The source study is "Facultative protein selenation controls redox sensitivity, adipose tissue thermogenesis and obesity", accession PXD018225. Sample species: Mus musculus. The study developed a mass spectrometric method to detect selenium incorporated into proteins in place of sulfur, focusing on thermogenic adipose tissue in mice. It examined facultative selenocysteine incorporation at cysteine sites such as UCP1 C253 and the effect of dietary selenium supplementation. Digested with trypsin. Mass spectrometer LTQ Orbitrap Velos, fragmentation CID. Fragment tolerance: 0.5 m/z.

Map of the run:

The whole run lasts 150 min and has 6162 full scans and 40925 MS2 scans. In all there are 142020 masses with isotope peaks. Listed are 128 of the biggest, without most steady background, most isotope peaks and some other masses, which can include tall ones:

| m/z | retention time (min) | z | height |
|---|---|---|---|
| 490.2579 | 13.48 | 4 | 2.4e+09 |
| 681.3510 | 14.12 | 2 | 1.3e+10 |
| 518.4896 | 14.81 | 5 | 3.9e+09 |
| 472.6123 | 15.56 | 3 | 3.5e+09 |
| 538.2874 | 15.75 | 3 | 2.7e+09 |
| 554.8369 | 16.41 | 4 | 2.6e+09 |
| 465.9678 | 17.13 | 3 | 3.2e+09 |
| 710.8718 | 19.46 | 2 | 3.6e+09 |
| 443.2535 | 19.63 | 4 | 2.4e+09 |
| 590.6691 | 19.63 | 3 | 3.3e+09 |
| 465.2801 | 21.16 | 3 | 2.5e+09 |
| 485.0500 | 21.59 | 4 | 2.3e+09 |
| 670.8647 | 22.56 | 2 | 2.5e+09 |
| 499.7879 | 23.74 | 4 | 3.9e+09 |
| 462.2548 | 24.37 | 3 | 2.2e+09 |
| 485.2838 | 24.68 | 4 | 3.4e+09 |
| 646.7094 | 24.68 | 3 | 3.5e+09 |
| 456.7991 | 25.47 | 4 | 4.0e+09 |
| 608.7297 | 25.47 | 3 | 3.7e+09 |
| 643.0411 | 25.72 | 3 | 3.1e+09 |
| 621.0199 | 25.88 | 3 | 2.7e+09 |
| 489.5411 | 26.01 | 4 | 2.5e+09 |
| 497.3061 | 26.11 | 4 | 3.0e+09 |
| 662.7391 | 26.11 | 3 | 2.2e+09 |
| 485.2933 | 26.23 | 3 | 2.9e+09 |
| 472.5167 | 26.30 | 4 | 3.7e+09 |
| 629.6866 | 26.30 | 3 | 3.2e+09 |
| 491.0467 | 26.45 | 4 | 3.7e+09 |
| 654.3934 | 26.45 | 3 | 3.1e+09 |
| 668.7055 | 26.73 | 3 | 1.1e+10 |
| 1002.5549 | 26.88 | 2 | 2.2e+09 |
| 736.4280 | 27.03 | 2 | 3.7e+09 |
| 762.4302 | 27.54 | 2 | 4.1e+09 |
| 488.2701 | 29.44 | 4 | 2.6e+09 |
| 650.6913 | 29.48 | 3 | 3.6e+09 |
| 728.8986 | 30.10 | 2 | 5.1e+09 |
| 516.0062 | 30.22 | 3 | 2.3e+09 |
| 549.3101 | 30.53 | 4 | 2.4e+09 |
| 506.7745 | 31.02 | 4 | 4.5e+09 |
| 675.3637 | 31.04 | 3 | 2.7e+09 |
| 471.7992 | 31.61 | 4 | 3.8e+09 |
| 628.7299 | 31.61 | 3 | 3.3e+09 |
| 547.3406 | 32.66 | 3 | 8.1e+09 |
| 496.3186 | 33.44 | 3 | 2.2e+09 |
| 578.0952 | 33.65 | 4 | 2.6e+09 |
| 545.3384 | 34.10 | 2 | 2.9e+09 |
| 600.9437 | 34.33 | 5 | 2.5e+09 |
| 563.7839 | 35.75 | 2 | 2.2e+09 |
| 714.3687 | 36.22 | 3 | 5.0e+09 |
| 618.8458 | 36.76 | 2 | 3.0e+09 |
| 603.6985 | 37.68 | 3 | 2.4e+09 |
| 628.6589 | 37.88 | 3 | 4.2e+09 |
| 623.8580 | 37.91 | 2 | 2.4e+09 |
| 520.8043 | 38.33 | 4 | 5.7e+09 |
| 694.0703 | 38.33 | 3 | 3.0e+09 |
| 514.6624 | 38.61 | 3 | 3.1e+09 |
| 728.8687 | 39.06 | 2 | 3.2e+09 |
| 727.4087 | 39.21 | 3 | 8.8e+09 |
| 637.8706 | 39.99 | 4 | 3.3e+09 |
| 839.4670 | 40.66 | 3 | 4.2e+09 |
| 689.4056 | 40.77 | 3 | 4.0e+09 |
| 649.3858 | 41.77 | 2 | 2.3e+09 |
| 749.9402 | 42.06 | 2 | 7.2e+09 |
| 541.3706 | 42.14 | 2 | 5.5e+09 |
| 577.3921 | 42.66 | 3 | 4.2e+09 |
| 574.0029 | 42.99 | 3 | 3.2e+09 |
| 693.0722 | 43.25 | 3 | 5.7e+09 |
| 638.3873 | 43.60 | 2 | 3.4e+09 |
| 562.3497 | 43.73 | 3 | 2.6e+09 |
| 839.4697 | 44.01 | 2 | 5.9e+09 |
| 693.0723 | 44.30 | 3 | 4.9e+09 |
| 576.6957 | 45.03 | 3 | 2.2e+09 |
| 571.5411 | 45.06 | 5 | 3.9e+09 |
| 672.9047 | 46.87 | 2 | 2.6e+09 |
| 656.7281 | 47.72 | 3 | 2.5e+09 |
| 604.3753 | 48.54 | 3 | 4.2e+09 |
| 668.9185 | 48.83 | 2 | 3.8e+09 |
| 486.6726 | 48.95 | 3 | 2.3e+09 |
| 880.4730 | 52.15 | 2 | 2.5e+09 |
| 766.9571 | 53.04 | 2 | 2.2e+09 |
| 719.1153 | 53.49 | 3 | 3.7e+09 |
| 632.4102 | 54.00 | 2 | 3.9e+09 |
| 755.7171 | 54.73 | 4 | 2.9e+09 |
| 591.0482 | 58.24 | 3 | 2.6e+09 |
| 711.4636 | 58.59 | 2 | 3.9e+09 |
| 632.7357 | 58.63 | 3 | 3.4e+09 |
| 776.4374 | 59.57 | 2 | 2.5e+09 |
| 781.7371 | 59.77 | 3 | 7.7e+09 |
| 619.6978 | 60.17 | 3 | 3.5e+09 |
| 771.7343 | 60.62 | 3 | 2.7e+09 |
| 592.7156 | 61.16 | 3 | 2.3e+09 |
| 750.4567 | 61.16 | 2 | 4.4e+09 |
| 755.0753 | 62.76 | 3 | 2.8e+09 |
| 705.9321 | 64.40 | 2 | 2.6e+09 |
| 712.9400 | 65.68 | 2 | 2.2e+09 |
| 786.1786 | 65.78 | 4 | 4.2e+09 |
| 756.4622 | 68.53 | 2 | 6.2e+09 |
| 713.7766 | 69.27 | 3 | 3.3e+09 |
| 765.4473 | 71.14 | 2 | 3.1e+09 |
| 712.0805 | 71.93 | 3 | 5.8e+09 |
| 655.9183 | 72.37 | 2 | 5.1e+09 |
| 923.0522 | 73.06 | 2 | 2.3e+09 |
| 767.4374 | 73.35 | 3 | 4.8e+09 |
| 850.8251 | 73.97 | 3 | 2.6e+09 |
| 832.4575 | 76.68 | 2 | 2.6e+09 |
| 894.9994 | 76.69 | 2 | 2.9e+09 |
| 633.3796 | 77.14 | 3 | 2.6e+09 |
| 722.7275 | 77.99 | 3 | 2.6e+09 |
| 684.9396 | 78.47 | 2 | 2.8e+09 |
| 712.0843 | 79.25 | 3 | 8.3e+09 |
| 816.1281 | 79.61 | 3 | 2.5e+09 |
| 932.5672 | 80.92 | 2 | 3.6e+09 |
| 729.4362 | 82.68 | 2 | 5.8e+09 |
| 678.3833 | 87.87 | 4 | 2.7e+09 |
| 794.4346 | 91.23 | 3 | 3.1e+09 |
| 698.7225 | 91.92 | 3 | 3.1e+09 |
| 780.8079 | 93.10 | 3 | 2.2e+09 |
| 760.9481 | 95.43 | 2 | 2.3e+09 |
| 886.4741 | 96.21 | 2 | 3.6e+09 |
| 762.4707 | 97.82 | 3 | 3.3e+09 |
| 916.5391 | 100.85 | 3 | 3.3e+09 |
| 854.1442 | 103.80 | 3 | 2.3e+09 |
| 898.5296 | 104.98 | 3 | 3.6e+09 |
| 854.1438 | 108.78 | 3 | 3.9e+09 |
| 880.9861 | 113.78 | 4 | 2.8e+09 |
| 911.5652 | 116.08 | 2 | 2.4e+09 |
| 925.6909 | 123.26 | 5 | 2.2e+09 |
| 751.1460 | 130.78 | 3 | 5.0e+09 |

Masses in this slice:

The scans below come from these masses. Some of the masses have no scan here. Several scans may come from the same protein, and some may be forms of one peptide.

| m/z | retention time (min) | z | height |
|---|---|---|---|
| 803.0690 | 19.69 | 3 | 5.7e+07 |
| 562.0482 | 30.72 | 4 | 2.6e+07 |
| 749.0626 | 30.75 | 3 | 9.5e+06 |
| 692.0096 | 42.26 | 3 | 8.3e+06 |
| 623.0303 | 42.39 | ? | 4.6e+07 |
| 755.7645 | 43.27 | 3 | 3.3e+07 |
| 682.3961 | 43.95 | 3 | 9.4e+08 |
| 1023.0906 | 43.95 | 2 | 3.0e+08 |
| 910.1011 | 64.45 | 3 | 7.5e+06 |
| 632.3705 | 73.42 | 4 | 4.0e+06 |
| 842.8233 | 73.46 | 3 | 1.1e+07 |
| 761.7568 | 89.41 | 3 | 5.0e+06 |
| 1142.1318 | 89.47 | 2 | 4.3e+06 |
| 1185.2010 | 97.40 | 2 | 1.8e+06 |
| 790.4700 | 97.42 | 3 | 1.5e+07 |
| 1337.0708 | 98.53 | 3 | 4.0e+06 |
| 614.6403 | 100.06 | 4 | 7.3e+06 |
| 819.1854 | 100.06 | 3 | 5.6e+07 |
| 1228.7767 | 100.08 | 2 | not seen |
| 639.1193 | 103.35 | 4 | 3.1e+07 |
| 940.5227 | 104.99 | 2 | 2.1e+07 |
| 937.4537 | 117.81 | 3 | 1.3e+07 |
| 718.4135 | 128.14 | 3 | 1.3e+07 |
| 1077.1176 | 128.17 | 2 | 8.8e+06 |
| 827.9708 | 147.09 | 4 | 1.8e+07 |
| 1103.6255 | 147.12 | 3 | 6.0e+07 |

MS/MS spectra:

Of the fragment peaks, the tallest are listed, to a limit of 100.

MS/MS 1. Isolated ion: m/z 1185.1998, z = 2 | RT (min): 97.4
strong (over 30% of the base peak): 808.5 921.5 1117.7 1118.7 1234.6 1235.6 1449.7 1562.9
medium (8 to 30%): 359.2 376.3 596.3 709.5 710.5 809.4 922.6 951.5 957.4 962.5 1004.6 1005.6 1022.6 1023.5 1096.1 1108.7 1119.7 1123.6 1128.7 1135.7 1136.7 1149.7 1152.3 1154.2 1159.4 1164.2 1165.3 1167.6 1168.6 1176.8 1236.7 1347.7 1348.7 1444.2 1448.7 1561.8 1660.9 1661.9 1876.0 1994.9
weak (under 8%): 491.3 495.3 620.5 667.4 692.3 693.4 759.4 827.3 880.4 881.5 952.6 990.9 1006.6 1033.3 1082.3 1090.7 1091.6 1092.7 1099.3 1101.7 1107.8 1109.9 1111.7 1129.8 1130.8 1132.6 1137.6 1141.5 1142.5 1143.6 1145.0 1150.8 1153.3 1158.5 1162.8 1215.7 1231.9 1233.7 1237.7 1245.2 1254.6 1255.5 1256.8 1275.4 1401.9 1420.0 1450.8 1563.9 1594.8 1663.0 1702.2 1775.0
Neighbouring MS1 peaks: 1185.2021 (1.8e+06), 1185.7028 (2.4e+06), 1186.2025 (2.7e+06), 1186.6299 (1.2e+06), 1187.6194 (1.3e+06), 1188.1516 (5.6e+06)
Peptide call: (tmt)-HQTLVLTLPSVAFLEDK(tmt), probability 99%
Protein: Large ribosomal subunit protein uL4m (Mrpl4, Q9DCU6)
Labelled peaks:
- 376.3: y1
- 491.3: y2
- 620.5: y3
- 880.4: y5
- 951.5: y6
- 1234.6: y9
- 1347.7: y10
- 1448.7: y11
- 1561.8: y12
- 1660.9: y13
- 495.3: b2
- 596.3: b3
- 709.5: b4
- 808.5: b5
- 921.5: b6
- 1022.6: b7
- 1135.7: b8
- 359.2: y1-NH3
- 692.3: b4-NH3
- 1004.6: b7-H2O
- 1117.7: b8-H2O
- 1215.7: b9-NH3
- 1401.9: b11-NH3
- 1107.8: a8
- 710.5: b4 isotope
- 809.4: b5 isotope
- 922.6: b6 isotope
- 952.6: y6 isotope
- 1023.5: b7 isotope
- 1118.7: b8-H2O isotope
- 1136.7: b8 isotope

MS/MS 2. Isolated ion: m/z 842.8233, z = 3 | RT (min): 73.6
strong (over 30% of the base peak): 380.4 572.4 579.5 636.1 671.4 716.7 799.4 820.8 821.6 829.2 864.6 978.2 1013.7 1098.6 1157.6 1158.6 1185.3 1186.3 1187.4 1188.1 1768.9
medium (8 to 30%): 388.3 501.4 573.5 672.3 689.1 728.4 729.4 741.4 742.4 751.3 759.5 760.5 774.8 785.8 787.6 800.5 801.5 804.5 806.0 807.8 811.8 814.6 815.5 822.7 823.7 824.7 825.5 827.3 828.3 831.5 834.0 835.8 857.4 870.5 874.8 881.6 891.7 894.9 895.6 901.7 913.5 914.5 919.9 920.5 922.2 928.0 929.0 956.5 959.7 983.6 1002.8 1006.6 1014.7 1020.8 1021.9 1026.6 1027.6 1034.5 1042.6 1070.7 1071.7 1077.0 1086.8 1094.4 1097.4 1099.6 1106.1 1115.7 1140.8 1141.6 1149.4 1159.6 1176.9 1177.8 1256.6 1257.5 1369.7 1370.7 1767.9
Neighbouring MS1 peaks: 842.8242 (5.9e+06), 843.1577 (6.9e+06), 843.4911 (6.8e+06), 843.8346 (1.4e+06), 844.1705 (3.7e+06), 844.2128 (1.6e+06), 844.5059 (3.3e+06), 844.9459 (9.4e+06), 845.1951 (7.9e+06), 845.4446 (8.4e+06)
Peptide call: (tmt)-SAIAVQGGLTELPWDGGLK(tmt)R, probability 99%
Protein: Glycerol-3-phosphate acyltransferase 3 (Gpat3, Q8C0N2)
Labelled peaks:
- 759.5: y5
- 380.4: y5^2+
- 1157.6: y8
- 579.5: y8^2+
- 636.1: y9^2+
- 751.3: y11^2+
- 807.8: y12^2+
- 835.8: y13^2+
- 864.6: y14^2+
- 978.2: y16^2+
- 1013.7: y17^2+
- 1106.1: y19^2+
- 388.3: b2
- 501.4: b3
- 572.4: b4
- 671.4: b5
- 799.4: b6
- 913.5: b8
- 1026.6: b9
- 1256.6: b11
- 1369.7: b12
- 1767.9: b15
- 1176.9: b19^2+
- 857.4: y6-NH3
- 1042.6: y7-H2O
- 672.3: b5 isotope
- 800.5: b6 isotope
- 914.5: b8 isotope
- 1027.6: b9 isotope
- 1158.6: y8 isotope
- 1257.5: b11 isotope
- 1370.7: b12 isotope

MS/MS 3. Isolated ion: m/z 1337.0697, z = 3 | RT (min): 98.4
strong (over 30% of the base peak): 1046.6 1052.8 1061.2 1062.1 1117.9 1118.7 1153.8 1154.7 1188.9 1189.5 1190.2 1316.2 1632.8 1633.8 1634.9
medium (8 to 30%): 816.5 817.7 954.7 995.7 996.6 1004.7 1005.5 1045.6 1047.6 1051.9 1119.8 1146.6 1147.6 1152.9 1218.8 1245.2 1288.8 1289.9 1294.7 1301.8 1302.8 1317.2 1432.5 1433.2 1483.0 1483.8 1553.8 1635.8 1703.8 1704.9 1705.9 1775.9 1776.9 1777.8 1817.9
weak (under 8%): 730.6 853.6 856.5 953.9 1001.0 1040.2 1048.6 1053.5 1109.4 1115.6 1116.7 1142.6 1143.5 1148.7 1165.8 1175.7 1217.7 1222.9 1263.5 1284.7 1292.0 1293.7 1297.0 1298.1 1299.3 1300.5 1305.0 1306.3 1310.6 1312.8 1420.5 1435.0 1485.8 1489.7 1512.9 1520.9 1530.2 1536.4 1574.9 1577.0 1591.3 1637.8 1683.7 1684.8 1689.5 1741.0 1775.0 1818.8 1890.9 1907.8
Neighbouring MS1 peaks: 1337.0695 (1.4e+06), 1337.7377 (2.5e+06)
Peptide call: (tmt)-K(tmt)EQGTLTGMNETSATLIAAPQNFTPSMILQK(tmt) via the M+1 peak, probability 30% or (tmt)-K(tmt)EQGTLTGMNETSATLIAAPQ(deam)NFTPSMILQK(tmt), probability 20% or (tmt)-K(tmt)EQ(deam)GTLTGMNETSATLIAAPQNFTPSMILQK(tmt), probability 15% or (tmt)-K(tmt)EQGTLTGMNETSATLIAAPQN(deam)FTPSMILQK(tmt), probability 15% or anything else, probability 20%
Protein: AP-3 complex subunit beta-1 (Ap3b1, Q9Z1T1), if the peptide is right
Labelled peaks, taking the likeliest candidate:
- 730.6: y4
- 1045.6: y7
- 1146.6: y8
- 1632.8: y12
- 1703.8: y13
- 1775.0: y14
- 1001.0: y16^2+
- 1115.6: b6
- 1004.7: b15^2+
- 1061.2: b16^2+
- 1117.9: b17^2+
- 1188.9: b19^2+
- 1817.9: b13-H2O
- 995.7: b15-H2O^2+
- 816.5: a3
- 1051.9: y17^2+ or b16-H2O^2+
- 1116.7: b6 isotope
- 1147.6: y8 isotope
- 1818.8: b13-H2O isotope

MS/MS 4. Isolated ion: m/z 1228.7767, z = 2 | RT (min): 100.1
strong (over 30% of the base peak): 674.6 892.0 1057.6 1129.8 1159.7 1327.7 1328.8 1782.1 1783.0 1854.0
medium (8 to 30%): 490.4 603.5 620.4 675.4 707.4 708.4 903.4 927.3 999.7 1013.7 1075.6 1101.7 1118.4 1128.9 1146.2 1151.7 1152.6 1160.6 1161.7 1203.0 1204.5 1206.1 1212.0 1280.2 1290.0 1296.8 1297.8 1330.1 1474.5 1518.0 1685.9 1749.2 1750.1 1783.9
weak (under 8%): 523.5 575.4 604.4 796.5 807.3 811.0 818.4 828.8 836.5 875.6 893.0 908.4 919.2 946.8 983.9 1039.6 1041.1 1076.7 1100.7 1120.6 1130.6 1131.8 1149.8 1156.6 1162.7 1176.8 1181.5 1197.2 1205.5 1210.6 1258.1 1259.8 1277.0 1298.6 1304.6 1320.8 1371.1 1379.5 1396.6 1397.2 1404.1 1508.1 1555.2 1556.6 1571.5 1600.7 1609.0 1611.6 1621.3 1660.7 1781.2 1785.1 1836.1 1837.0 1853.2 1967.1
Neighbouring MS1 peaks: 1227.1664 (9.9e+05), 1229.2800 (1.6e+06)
Peptide call: (tmt)-IFLAPK(tmt)PAPLLESPFK(tmt) via the M+1 peak, probability 99%
Protein: AP-3 complex subunit beta-1 (Ap3b1, Q9Z1T1)
Labelled peaks:
- 523.5: y2
- 620.4: y3
- 707.4: y4
- 836.5: y5
- 1159.7: y8
- 1327.7: y10
- 1782.1: y12
- 892.0: y12^2+
- 1853.2: y13
- 927.3: y13^2+
- 1057.6: y15^2+
- 490.4: b2
- 603.5: b3
- 674.6: b4
- 1128.9: b6
- 1296.8: b8
- 1749.2: b12
- 818.4: y5-H2O
- 575.4: a3
- 604.4: b3 isotope
- 675.4: b4 isotope
- 1160.6: y8 isotope
- 1328.8: y10 isotope

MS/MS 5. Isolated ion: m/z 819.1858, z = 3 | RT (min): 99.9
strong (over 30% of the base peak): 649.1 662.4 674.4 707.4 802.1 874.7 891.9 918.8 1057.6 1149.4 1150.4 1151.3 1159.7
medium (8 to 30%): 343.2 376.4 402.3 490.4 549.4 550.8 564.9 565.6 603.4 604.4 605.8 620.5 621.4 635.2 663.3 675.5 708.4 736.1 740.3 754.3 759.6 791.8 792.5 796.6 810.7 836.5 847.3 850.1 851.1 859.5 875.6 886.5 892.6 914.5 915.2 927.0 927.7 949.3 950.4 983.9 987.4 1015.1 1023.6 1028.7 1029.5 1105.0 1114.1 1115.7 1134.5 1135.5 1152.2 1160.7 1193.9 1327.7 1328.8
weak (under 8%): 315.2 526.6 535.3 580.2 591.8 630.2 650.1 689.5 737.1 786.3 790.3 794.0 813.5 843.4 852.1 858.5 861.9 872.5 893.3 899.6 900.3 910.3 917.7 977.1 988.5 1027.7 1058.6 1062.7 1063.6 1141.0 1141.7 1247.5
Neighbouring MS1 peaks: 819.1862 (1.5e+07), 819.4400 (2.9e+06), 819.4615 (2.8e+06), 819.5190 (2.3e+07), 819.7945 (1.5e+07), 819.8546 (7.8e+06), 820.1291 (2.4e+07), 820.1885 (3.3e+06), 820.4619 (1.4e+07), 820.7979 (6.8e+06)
Peptide call: (tmt)-IFLAPK(tmt)PAPLLESPFK(tmt), probability 99%
Protein: AP-3 complex subunit beta-1 (Ap3b1, Q9Z1T1)
Labelled peaks:
- 376.4: y1
- 620.5: y3
- 707.4: y4
- 836.5: y5
- 1062.7: y7
- 1159.7: y8
- 1327.7: y10
- 891.9: y12^2+
- 927.0: y13^2+
- 983.9: y14^2+
- 1057.6: y15^2+
- 343.2: b1
- 490.4: b2
- 603.4: b3
- 674.4: b4
- 564.9: b6^2+
- 649.1: b8^2+
- 810.7: b11^2+
- 918.8: b13^2+
- 1141.7: y8-H2O
- 315.2: a1
- 604.4: b3 isotope
- 621.4: y3 isotope
- 675.5: b4 isotope
- 708.4: y4 isotope
- 1160.7: y8 isotope
- 1328.8: y10 isotope

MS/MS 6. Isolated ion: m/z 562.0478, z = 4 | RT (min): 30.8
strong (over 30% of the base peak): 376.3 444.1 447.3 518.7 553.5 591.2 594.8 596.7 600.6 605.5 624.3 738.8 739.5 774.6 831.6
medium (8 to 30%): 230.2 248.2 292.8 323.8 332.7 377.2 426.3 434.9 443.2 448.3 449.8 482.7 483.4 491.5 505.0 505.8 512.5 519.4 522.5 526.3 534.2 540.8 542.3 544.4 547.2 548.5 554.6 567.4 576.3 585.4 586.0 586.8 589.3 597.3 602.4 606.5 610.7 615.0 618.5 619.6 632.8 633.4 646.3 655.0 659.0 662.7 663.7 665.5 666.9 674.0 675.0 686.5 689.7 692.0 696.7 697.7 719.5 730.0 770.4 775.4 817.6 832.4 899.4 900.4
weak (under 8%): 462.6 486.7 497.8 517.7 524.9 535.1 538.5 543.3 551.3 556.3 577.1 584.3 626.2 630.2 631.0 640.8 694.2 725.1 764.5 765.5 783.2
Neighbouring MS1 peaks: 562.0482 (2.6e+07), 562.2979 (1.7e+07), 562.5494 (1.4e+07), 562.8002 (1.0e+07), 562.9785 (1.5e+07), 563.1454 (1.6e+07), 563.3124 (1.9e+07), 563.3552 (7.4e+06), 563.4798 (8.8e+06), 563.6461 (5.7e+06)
Peptide call: (tmt)-VNVC(nem)EHC(nem)LVANHAK(tmt), probability 99%
Protein: Zinc finger protein-like 1 (Zfpl1, Q9DB43)
Labelled peaks:
- 376.3: y1
- 447.3: y2
- 584.3: y3
- 491.5: y7^2+
- 605.5: y8^2+
- 674.0: y9^2+
- 443.2: b2
- 542.3: b3
- 770.4: b4
- 899.4: b5
- 518.7: b6^2+
- 632.8: b7^2+
- 774.6: b10^2+
- 831.6: b11^2+
- 600.6: b12^3+
- 765.5: b10-H2O^2+
- 738.8: b9^2+ or y10^2+
- 377.2: y1 isotope
- 448.3: y2 isotope
- 543.3: b3 isotope
- 900.4: b5 isotope

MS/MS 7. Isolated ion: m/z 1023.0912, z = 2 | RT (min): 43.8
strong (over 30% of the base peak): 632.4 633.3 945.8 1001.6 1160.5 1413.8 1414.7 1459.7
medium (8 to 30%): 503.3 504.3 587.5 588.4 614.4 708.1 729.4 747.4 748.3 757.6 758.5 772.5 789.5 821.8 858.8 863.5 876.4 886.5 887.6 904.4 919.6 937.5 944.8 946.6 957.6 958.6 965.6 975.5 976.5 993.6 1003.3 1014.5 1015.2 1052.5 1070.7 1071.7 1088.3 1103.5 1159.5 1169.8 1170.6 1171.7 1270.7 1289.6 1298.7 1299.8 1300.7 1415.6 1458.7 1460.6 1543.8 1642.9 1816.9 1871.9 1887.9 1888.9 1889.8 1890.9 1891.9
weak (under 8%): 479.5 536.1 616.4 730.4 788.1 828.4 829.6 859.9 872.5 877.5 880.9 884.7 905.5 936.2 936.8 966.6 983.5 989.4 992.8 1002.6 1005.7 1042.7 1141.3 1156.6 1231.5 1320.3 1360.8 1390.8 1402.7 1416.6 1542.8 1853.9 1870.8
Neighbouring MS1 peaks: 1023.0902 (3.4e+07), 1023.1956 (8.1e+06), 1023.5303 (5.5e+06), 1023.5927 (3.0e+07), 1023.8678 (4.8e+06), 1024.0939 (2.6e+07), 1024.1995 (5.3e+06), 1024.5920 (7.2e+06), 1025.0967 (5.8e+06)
Peptide call: (tmt)-K(tmt)GLEAIVEDEVTQR, probability 99%
Protein: Glycerol-3-phosphate acyltransferase 3 (Gpat3, Q8C0N2)
Labelled peaks:
- 503.3: y4
- 632.4: y5
- 747.4: y6
- 876.4: y7
- 975.5: y8
- 1159.5: y10
- 1458.7: y13
- 587.5: b1
- 757.6: b3
- 886.5: b4
- 957.6: b5
- 1070.7: b6
- 1169.8: b7
- 1298.7: b8
- 1413.8: b9
- 1542.8: b10
- 1853.9: b13-NH3
- 616.4: a2
- 1042.7: a6
- 729.4: y6-H2O or a3
- 976.5: y8 isotope
- 1071.7: b6 isotope

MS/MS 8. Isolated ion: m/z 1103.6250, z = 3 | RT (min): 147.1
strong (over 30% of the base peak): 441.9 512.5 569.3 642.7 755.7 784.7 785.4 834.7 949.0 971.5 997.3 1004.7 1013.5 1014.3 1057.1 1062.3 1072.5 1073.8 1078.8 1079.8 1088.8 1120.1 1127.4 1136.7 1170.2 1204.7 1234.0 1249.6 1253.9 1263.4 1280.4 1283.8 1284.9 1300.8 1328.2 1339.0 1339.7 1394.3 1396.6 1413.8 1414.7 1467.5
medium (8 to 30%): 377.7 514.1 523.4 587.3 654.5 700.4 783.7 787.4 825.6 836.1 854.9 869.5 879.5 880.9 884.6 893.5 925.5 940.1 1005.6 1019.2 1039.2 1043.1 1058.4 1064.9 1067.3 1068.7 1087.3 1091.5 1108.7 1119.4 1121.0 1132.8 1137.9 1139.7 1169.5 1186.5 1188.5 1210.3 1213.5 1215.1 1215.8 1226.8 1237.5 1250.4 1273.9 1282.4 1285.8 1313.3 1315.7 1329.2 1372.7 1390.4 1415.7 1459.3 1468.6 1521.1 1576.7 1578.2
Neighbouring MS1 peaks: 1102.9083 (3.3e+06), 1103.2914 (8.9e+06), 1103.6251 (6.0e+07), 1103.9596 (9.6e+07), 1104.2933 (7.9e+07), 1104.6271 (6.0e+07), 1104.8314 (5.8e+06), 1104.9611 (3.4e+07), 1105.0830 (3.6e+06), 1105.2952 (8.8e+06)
Peptide call: (tmt)-K(tmt)LPILIFPEGTC(nem)INNTSVMMFK(tmt), probability 99%
Protein: Glycerol-3-phosphate acyltransferase 3 (Gpat3, Q8C0N2) (or a close relative)
Labelled peaks:
- 523.4: y2
- 654.5: y3
- 785.4: y4
- 884.6: y5
- 971.5: y6
- 1072.5: y7
- 1186.5: y8
- 1300.8: y9
- 1413.8: y10
- 1013.5: y15^2+
- 1087.3: y16^2+
- 587.3: b1
- 700.4: b2
- 512.5: b5^2+
- 1136.7: b6
- 1283.8: b7
- 642.7: b7^2+
- 755.7: b9^2+
- 834.7: b11^2+
- 949.0: b12^2+
- 1062.3: b14^2+
- 1119.4: b15^2+
- 1328.2: b19^2+
- 1467.5: b21^2+
- 825.6: b11-H2O^2+
- 1108.7: a6
- 1169.5: y8-NH3 or b16^2+
- 1414.7: y10 isotope

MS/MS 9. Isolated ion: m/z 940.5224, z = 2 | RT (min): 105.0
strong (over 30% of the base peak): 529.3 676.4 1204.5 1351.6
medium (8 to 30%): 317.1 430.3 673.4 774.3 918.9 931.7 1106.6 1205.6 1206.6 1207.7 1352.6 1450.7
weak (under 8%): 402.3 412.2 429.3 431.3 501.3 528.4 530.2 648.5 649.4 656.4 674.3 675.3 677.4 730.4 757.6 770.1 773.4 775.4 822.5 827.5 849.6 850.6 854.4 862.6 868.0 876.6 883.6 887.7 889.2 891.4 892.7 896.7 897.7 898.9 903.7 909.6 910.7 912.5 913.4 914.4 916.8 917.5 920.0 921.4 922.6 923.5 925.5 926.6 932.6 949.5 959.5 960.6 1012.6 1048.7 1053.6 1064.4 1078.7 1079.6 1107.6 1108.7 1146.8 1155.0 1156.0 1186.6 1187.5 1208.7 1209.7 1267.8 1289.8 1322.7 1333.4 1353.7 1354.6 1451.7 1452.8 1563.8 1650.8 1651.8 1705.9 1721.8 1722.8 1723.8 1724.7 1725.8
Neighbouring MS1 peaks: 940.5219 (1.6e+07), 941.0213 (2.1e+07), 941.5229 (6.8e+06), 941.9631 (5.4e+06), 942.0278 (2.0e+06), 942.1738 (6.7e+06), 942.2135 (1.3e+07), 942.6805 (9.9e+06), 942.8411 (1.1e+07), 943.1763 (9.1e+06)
Peptide call: (tmt)-SLVFPWFTPGSSGLR, probability 99%
Protein: Twinkle mtDNA helicase (Twnk, Q8CIW5)
Labelled peaks:
- 673.4: y7
- 774.3: y8
- 921.4: y9
- 1204.5: y11
- 1351.6: y12
- 1450.7: y13
- 1563.8: y14
- 317.1: b1
- 430.3: b2
- 529.3: b3
- 676.4: b4
- 959.5: b6
- 1106.6: b7
- 1705.9: b14
- 1186.6: y11-H2O
- 412.2: b2-H2O
- 402.3: a2
- 648.5: a4
- 1078.7: a7
- 931.7: prec-H2O^2+
- 431.3: b2 isotope
- 530.2: b3 isotope
- 674.3: y7 isotope
- 677.4: b4 isotope
- 775.4: y8 isotope
- 960.6: b6 isotope
- 1205.6: y11 isotope
- 1352.6: y12 isotope
- 1451.7: y13 isotope

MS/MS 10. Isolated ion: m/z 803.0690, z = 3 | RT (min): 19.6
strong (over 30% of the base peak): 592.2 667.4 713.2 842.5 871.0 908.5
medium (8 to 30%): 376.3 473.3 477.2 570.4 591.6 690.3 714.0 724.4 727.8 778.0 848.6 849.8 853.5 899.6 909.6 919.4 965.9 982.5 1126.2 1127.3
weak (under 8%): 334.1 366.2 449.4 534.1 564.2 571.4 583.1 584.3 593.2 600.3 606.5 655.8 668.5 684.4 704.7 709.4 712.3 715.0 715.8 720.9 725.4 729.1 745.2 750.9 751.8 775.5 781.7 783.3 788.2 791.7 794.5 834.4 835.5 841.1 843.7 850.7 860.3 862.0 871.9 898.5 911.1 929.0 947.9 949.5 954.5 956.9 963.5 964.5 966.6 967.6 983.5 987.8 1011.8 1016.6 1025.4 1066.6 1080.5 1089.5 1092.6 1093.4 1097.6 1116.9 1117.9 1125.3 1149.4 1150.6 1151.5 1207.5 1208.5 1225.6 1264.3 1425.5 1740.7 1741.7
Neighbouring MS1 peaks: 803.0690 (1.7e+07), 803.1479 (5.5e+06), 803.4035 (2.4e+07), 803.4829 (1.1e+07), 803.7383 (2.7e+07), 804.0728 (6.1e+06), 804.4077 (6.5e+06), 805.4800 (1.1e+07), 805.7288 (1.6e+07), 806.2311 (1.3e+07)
Peptide call: (tmt)-EDIHD(-h2o)PTYQDEEGPPPK(tmt), probability 50% or (tmt)-EDIHDPT(-h2o)YQDEEGPPPK(tmt), probability 20% or (tmt)-ED(-h2o)IHDPTYQDEEGPPPK(tmt), probability 10% or anything else, probability 20%
The fragments leave the site open.
Protein: Acyl-CoA desaturase 1 (Scd1, P13516)
Labelled peaks, taking the likeliest candidate:
- 376.3: y1
- 473.3: y2
- 570.4: y3
- 667.4: y4
- 724.4: y5
- 853.5: y6
- 982.5: y7
- 1097.6: y8
- 1225.6: y9
- 592.2: b8^2+
- 655.8: b9^2+
- 713.2: b10^2+
- 778.0: b11^2+
- 1740.7: b13
- 871.0: b13^2+
- 919.4: b14^2+
- 964.5: y7-H2O
- 1080.5: y8-NH3
- 842.5: y13^2+ or b12^2+
- 571.4: y3 isotope
- 668.5: y4 isotope
- 725.4: y5 isotope
- 983.5: y7 isotope
- 1741.7: b13 isotope

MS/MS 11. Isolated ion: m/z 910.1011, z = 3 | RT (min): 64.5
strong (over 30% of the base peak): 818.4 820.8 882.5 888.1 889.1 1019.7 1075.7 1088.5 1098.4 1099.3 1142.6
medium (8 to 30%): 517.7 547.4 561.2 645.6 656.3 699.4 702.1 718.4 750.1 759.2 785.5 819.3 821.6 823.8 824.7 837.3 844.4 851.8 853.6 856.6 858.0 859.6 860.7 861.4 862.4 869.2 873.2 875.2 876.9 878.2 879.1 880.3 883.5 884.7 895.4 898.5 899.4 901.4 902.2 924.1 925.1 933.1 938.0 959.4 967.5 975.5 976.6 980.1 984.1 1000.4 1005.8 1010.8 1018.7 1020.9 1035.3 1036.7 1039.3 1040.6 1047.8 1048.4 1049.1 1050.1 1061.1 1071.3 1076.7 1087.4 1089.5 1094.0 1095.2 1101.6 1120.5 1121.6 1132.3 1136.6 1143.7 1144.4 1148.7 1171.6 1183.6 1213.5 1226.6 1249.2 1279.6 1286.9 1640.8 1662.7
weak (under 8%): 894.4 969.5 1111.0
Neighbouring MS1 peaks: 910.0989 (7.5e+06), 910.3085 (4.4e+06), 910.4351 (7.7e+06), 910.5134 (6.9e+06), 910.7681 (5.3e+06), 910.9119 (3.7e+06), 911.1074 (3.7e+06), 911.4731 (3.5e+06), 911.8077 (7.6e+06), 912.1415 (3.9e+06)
Peptide call: (tmt)-DLQEEMLPGSSEDWPEPQGAAGR, probability 90%
Protein: Vacuolar fusion protein MON1 homolog A (Mon1a, Q6PDG8)
Labelled peaks:
- 656.3: y7
- 785.5: y8
- 882.5: y9
- 1183.6: y11
- 1640.8: y16
- 820.8: y16^2+
- 844.4: b5
- 975.5: b6
- 1088.5: b7
- 924.1: b14^2+
- 1213.5: b20^2+
- 1249.2: b21^2+
- 883.5: y9 isotope
- 976.6: b6 isotope
- 1089.5: b7 isotope

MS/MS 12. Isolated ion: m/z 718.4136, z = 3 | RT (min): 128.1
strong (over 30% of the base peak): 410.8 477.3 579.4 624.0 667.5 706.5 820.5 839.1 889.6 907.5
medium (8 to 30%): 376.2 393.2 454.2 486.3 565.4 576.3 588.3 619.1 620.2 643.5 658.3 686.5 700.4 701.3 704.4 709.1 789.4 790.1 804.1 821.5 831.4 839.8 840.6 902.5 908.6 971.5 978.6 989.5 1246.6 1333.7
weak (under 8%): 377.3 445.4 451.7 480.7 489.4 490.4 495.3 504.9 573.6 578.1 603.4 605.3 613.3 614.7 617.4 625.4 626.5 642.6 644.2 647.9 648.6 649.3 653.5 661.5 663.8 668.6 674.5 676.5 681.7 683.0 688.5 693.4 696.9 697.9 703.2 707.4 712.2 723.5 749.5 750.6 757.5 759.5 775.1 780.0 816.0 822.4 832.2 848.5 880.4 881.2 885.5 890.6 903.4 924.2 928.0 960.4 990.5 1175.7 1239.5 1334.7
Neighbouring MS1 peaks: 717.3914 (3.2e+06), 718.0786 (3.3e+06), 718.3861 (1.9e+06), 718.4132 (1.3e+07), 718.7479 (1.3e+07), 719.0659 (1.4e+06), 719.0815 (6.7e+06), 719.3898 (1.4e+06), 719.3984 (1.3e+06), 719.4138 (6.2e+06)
Peptide call: (tmt)-NVAQFLSWASPFVTK(tmt), probability 99%
Protein: Serine/threonine-protein kinase MRCK gamma (Cdc42bpg, Q80UW5)
Labelled peaks:
- 376.2: y1
- 477.3: y2
- 576.3: y3
- 723.5: y4
- 820.5: y5
- 410.8: y5^2+
- 907.5: y6
- 454.2: y6^2+
- 978.6: y7
- 626.5: y9^2+
- 683.0: y10^2+
- 902.5: b6
- 989.5: b7
- 495.3: b7^2+
- 1175.7: b8
- 588.3: b8^2+
- 1246.6: b9
- 624.0: b9^2+
- 1333.7: b10
- 667.5: b10^2+
- 839.1: b13^2+
- 889.6: b14^2+
- 885.5: b6-NH3
- 971.5: b7-H2O
- 579.4: b8-H2O^2+
- 658.3: b10-H2O^2+
- 486.3: a3 or b7-H2O^2+
- 789.4: b5 or b12^2+
- 377.3: y1 isotope
- 821.5: y5 isotope
- 903.4: b6 isotope
- 908.6: y6 isotope
- 990.5: b7 isotope
- 1334.7: b10 isotope

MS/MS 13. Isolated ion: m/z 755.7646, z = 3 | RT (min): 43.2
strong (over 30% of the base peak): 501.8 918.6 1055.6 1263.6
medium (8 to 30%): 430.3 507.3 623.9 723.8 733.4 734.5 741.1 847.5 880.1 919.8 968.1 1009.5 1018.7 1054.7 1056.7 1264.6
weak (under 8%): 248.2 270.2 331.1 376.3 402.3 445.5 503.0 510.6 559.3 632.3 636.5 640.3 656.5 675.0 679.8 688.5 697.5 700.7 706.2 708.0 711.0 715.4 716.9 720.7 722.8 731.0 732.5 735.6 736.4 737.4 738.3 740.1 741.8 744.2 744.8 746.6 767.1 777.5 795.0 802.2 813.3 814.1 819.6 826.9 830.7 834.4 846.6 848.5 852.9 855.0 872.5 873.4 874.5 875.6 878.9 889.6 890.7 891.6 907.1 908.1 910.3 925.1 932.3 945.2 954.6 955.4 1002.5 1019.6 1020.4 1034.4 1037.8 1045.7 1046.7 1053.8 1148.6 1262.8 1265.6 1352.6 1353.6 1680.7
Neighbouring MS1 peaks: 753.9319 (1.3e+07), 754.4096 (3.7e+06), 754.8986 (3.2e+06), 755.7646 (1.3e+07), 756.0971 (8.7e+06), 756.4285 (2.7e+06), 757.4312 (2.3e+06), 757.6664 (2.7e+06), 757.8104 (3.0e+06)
Peptide call: (tmt)-TVPLHLEEDIRPEMK(tmt), probability 99%
Protein: Acyl-CoA desaturase 1 (Scd1, P13516)
Labelled peaks:
- 376.3: y1
- 507.3: y2
- 636.5: y3
- 733.4: y4
- 889.6: y5
- 559.3: y7^2+
- 623.9: y8^2+
- 688.5: y9^2+
- 744.8: y10^2+
- 918.6: y13^2+
- 968.1: y14^2+
- 331.1: b1
- 430.3: b2
- 777.5: b5
- 1148.6: b8
- 1263.6: b9
- 632.3: b9^2+
- 767.1: b11^2+
- 880.1: b13^2+
- 715.4: y4-H2O
- 402.3: a2
- 734.5: y4 isotope
- 1264.6: b9 isotope

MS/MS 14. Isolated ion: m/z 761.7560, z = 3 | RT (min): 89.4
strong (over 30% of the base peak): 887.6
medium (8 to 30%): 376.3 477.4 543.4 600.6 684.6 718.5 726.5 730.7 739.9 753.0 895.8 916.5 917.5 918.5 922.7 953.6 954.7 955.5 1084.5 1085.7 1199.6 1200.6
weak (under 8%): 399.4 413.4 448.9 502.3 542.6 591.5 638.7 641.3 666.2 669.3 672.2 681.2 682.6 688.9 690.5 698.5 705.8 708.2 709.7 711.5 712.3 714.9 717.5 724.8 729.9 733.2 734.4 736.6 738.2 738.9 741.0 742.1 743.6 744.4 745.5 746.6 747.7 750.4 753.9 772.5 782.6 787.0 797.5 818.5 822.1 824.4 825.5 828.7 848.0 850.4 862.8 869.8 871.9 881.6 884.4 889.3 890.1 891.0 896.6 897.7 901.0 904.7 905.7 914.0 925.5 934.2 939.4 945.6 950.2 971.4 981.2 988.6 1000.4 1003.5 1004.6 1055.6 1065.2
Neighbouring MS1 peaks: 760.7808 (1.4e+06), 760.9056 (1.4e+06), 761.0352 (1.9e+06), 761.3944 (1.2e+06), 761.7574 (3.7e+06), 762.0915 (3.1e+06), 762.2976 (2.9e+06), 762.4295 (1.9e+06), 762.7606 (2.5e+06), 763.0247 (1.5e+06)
Peptide call: (tmt)-EALPALEMPVSPVTTTEIR, probability 90%
Protein: Twinkle mtDNA helicase (Twnk, Q8CIW5)
Labelled peaks:
- 916.5: y8
- 1003.5: y9
- 502.3: y9^2+
- 1199.6: y11
- 600.6: y11^2+
- 730.7: y13^2+
- 711.5: b5
- 953.6: b7
- 477.4: b7^2+
- 1084.5: b8
- 684.6: b11^2+
- 1085.7: b8 isotope
- 1200.6: y11 isotope

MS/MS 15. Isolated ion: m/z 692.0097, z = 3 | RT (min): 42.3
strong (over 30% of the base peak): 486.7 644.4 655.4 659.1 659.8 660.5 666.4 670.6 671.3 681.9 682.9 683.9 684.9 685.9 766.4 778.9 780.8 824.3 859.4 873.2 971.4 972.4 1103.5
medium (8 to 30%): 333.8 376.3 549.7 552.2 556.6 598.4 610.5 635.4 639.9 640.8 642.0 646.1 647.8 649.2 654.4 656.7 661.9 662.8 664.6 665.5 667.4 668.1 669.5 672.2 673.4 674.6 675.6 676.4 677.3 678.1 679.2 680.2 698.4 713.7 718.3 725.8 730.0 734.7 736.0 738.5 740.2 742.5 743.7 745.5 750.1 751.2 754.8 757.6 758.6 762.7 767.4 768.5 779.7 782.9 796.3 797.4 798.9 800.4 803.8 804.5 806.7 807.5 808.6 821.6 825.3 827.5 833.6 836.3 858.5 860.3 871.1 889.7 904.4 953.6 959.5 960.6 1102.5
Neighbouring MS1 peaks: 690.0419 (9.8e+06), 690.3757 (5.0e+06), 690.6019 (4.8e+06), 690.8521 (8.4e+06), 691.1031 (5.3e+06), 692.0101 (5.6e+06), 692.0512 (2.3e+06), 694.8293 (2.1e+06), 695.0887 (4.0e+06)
Peptide call: (tmt)-SC(nem)TVNIMFGTPQEHR, probability 99%
Protein: Nuclear receptor coactivator 5 (Ncoa5, Q91W39)
Labelled peaks:
- 666.4: y5
- 824.3: y7
- 971.4: y8
- 1102.5: y9
- 859.4: b5
- 972.4: b6
- 1103.5: b7
- 654.4: b9^2+
- 667.4: y5 isotope
- 825.3: y7 isotope
- 860.3: b5 isotope

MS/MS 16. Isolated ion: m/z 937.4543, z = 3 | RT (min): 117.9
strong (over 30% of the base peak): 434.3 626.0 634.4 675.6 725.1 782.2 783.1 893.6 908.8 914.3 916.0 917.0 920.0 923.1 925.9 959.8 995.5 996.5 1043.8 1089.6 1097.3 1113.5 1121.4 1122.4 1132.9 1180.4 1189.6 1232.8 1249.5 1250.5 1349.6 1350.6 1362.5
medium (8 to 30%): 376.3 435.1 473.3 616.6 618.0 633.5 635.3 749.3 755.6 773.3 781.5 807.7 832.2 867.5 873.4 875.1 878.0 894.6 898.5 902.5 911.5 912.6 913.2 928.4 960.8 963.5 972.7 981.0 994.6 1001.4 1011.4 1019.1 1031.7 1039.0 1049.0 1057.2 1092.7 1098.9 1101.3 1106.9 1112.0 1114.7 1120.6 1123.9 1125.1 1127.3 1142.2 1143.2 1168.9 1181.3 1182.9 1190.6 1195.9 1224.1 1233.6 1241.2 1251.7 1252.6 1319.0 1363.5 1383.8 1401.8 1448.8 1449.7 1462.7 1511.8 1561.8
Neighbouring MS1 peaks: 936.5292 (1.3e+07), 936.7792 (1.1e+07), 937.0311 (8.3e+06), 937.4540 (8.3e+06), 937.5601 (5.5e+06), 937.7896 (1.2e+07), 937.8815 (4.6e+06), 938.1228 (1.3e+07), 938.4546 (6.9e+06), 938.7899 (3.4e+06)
Peptide call: (tmt)-VMEMFQPSAVVLQC(nem)GSDSLSGDR, probability 99%
Protein: Histone deacetylase 1 (Hdac1, O09106)
Labelled peaks:
- 434.3: y4
- 634.4: y6
- 749.3: y7
- 893.6: y9
- 1121.4: y10
- 1249.5: y11
- 1362.5: y12
- 908.8: y17^2+
- 972.7: y18^2+
- 867.5: b5
- 995.5: b6
- 1092.7: b7
- 1349.6: b10
- 1448.8: b11
- 725.1: b11^2+
- 959.8: b14^2+
- 1031.7: b16^2+
- 1132.9: b18^2+
- 1232.8: b20^2+
- 894.6: y9 isotope
- 996.5: b6 isotope
- 1122.4: y10 isotope
- 1250.5: y11 isotope
- 1350.6: b10 isotope
- 1363.5: y12 isotope
- 1449.7: b11 isotope

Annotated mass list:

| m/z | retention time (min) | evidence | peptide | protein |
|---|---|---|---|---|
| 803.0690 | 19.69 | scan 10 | (tmt)-EDIHD(-h2o)PTYQDEEGPPPK(tmt) (site uncertain) | Scd1 |
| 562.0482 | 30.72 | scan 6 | (tmt)-VNVC(nem)EHC(nem)LVANHAK(tmt) | Zfpl1 |
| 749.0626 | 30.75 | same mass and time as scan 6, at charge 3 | (tmt)-VNVC(nem)EHC(nem)LVANHAK(tmt) | Zfpl1 |
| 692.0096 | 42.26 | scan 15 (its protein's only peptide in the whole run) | (tmt)-SC(nem)TVNIMFGTPQEHR | Ncoa5 (rests on one peptide) |
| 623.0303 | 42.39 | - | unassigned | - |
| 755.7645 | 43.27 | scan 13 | (tmt)-TVPLHLEEDIRPEMK(tmt) | Scd1 |
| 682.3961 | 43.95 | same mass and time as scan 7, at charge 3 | (tmt)-K(tmt)GLEAIVEDEVTQR | Gpat3 |
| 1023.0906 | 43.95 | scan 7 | (tmt)-K(tmt)GLEAIVEDEVTQR | Gpat3 |
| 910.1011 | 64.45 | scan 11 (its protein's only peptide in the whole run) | (tmt)-DLQEEMLPGSSEDWPEPQGAAGR | Mon1a (rests on one peptide) |
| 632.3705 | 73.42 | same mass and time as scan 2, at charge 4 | (tmt)-SAIAVQGGLTELPWDGGLK(tmt)R | Gpat3 |
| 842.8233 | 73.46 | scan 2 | (tmt)-SAIAVQGGLTELPWDGGLK(tmt)R | Gpat3 |
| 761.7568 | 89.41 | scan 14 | (tmt)-EALPALEMPVSPVTTTEIR | Twnk |
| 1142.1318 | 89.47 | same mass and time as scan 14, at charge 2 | (tmt)-EALPALEMPVSPVTTTEIR | Twnk |
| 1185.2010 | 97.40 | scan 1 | (tmt)-HQTLVLTLPSVAFLEDK(tmt) | Mrpl4 |
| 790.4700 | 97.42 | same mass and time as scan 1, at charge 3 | (tmt)-HQTLVLTLPSVAFLEDK(tmt) | Mrpl4 |
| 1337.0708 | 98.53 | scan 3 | (tmt)-K(tmt)EQGTLTGMNETSATLIAAPQNFTPSMILQK(tmt) via the M+1 peak (only a guess) | Ap3b1, if the peptide is right |
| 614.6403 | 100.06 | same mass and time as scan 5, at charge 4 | (tmt)-IFLAPK(tmt)PAPLLESPFK(tmt) | Ap3b1 |
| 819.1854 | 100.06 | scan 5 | (tmt)-IFLAPK(tmt)PAPLLESPFK(tmt) | Ap3b1 |
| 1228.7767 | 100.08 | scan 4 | (tmt)-IFLAPK(tmt)PAPLLESPFK(tmt) via the M+1 peak | Ap3b1 |
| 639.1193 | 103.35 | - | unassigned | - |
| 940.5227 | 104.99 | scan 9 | (tmt)-SLVFPWFTPGSSGLR | Twnk |
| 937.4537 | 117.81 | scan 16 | (tmt)-VMEMFQPSAVVLQC(nem)GSDSLSGDR | Hdac1 |
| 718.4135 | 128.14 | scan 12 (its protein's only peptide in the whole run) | (tmt)-NVAQFLSWASPFVTK(tmt) | Cdc42bpg (rests on one peptide) |
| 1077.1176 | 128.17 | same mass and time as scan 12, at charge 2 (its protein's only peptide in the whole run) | (tmt)-NVAQFLSWASPFVTK(tmt) | Cdc42bpg (rests on one peptide) |
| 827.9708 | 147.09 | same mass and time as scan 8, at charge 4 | (tmt)-K(tmt)LPILIFPEGTC(nem)INNTSVMMFK(tmt) | Gpat3 (or a close relative) |
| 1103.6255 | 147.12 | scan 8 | (tmt)-K(tmt)LPILIFPEGTC(nem)INNTSVMMFK(tmt) | Gpat3 (or a close relative) |

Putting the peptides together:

- Scans 2, 7 and 8: 3 peptides of Glycerol-3-phosphate acyltransferase 3 (Gpat3, Q8C0N2). These scans cover residues 102-115, 295-316 and 389-408 of its 438 residues. 1 of the peptides could also come from a close relative.
- Scans 9 and 14: 2 peptides of Twinkle mtDNA helicase (Twnk, Q8CIW5). These scans cover residues 43-61 and 204-218 of its 685 residues.
- Scans 10 and 13: 2 peptides of Acyl-CoA desaturase 1 (Scd1, P13516). These scans cover residues 33-64 of its 355 residues.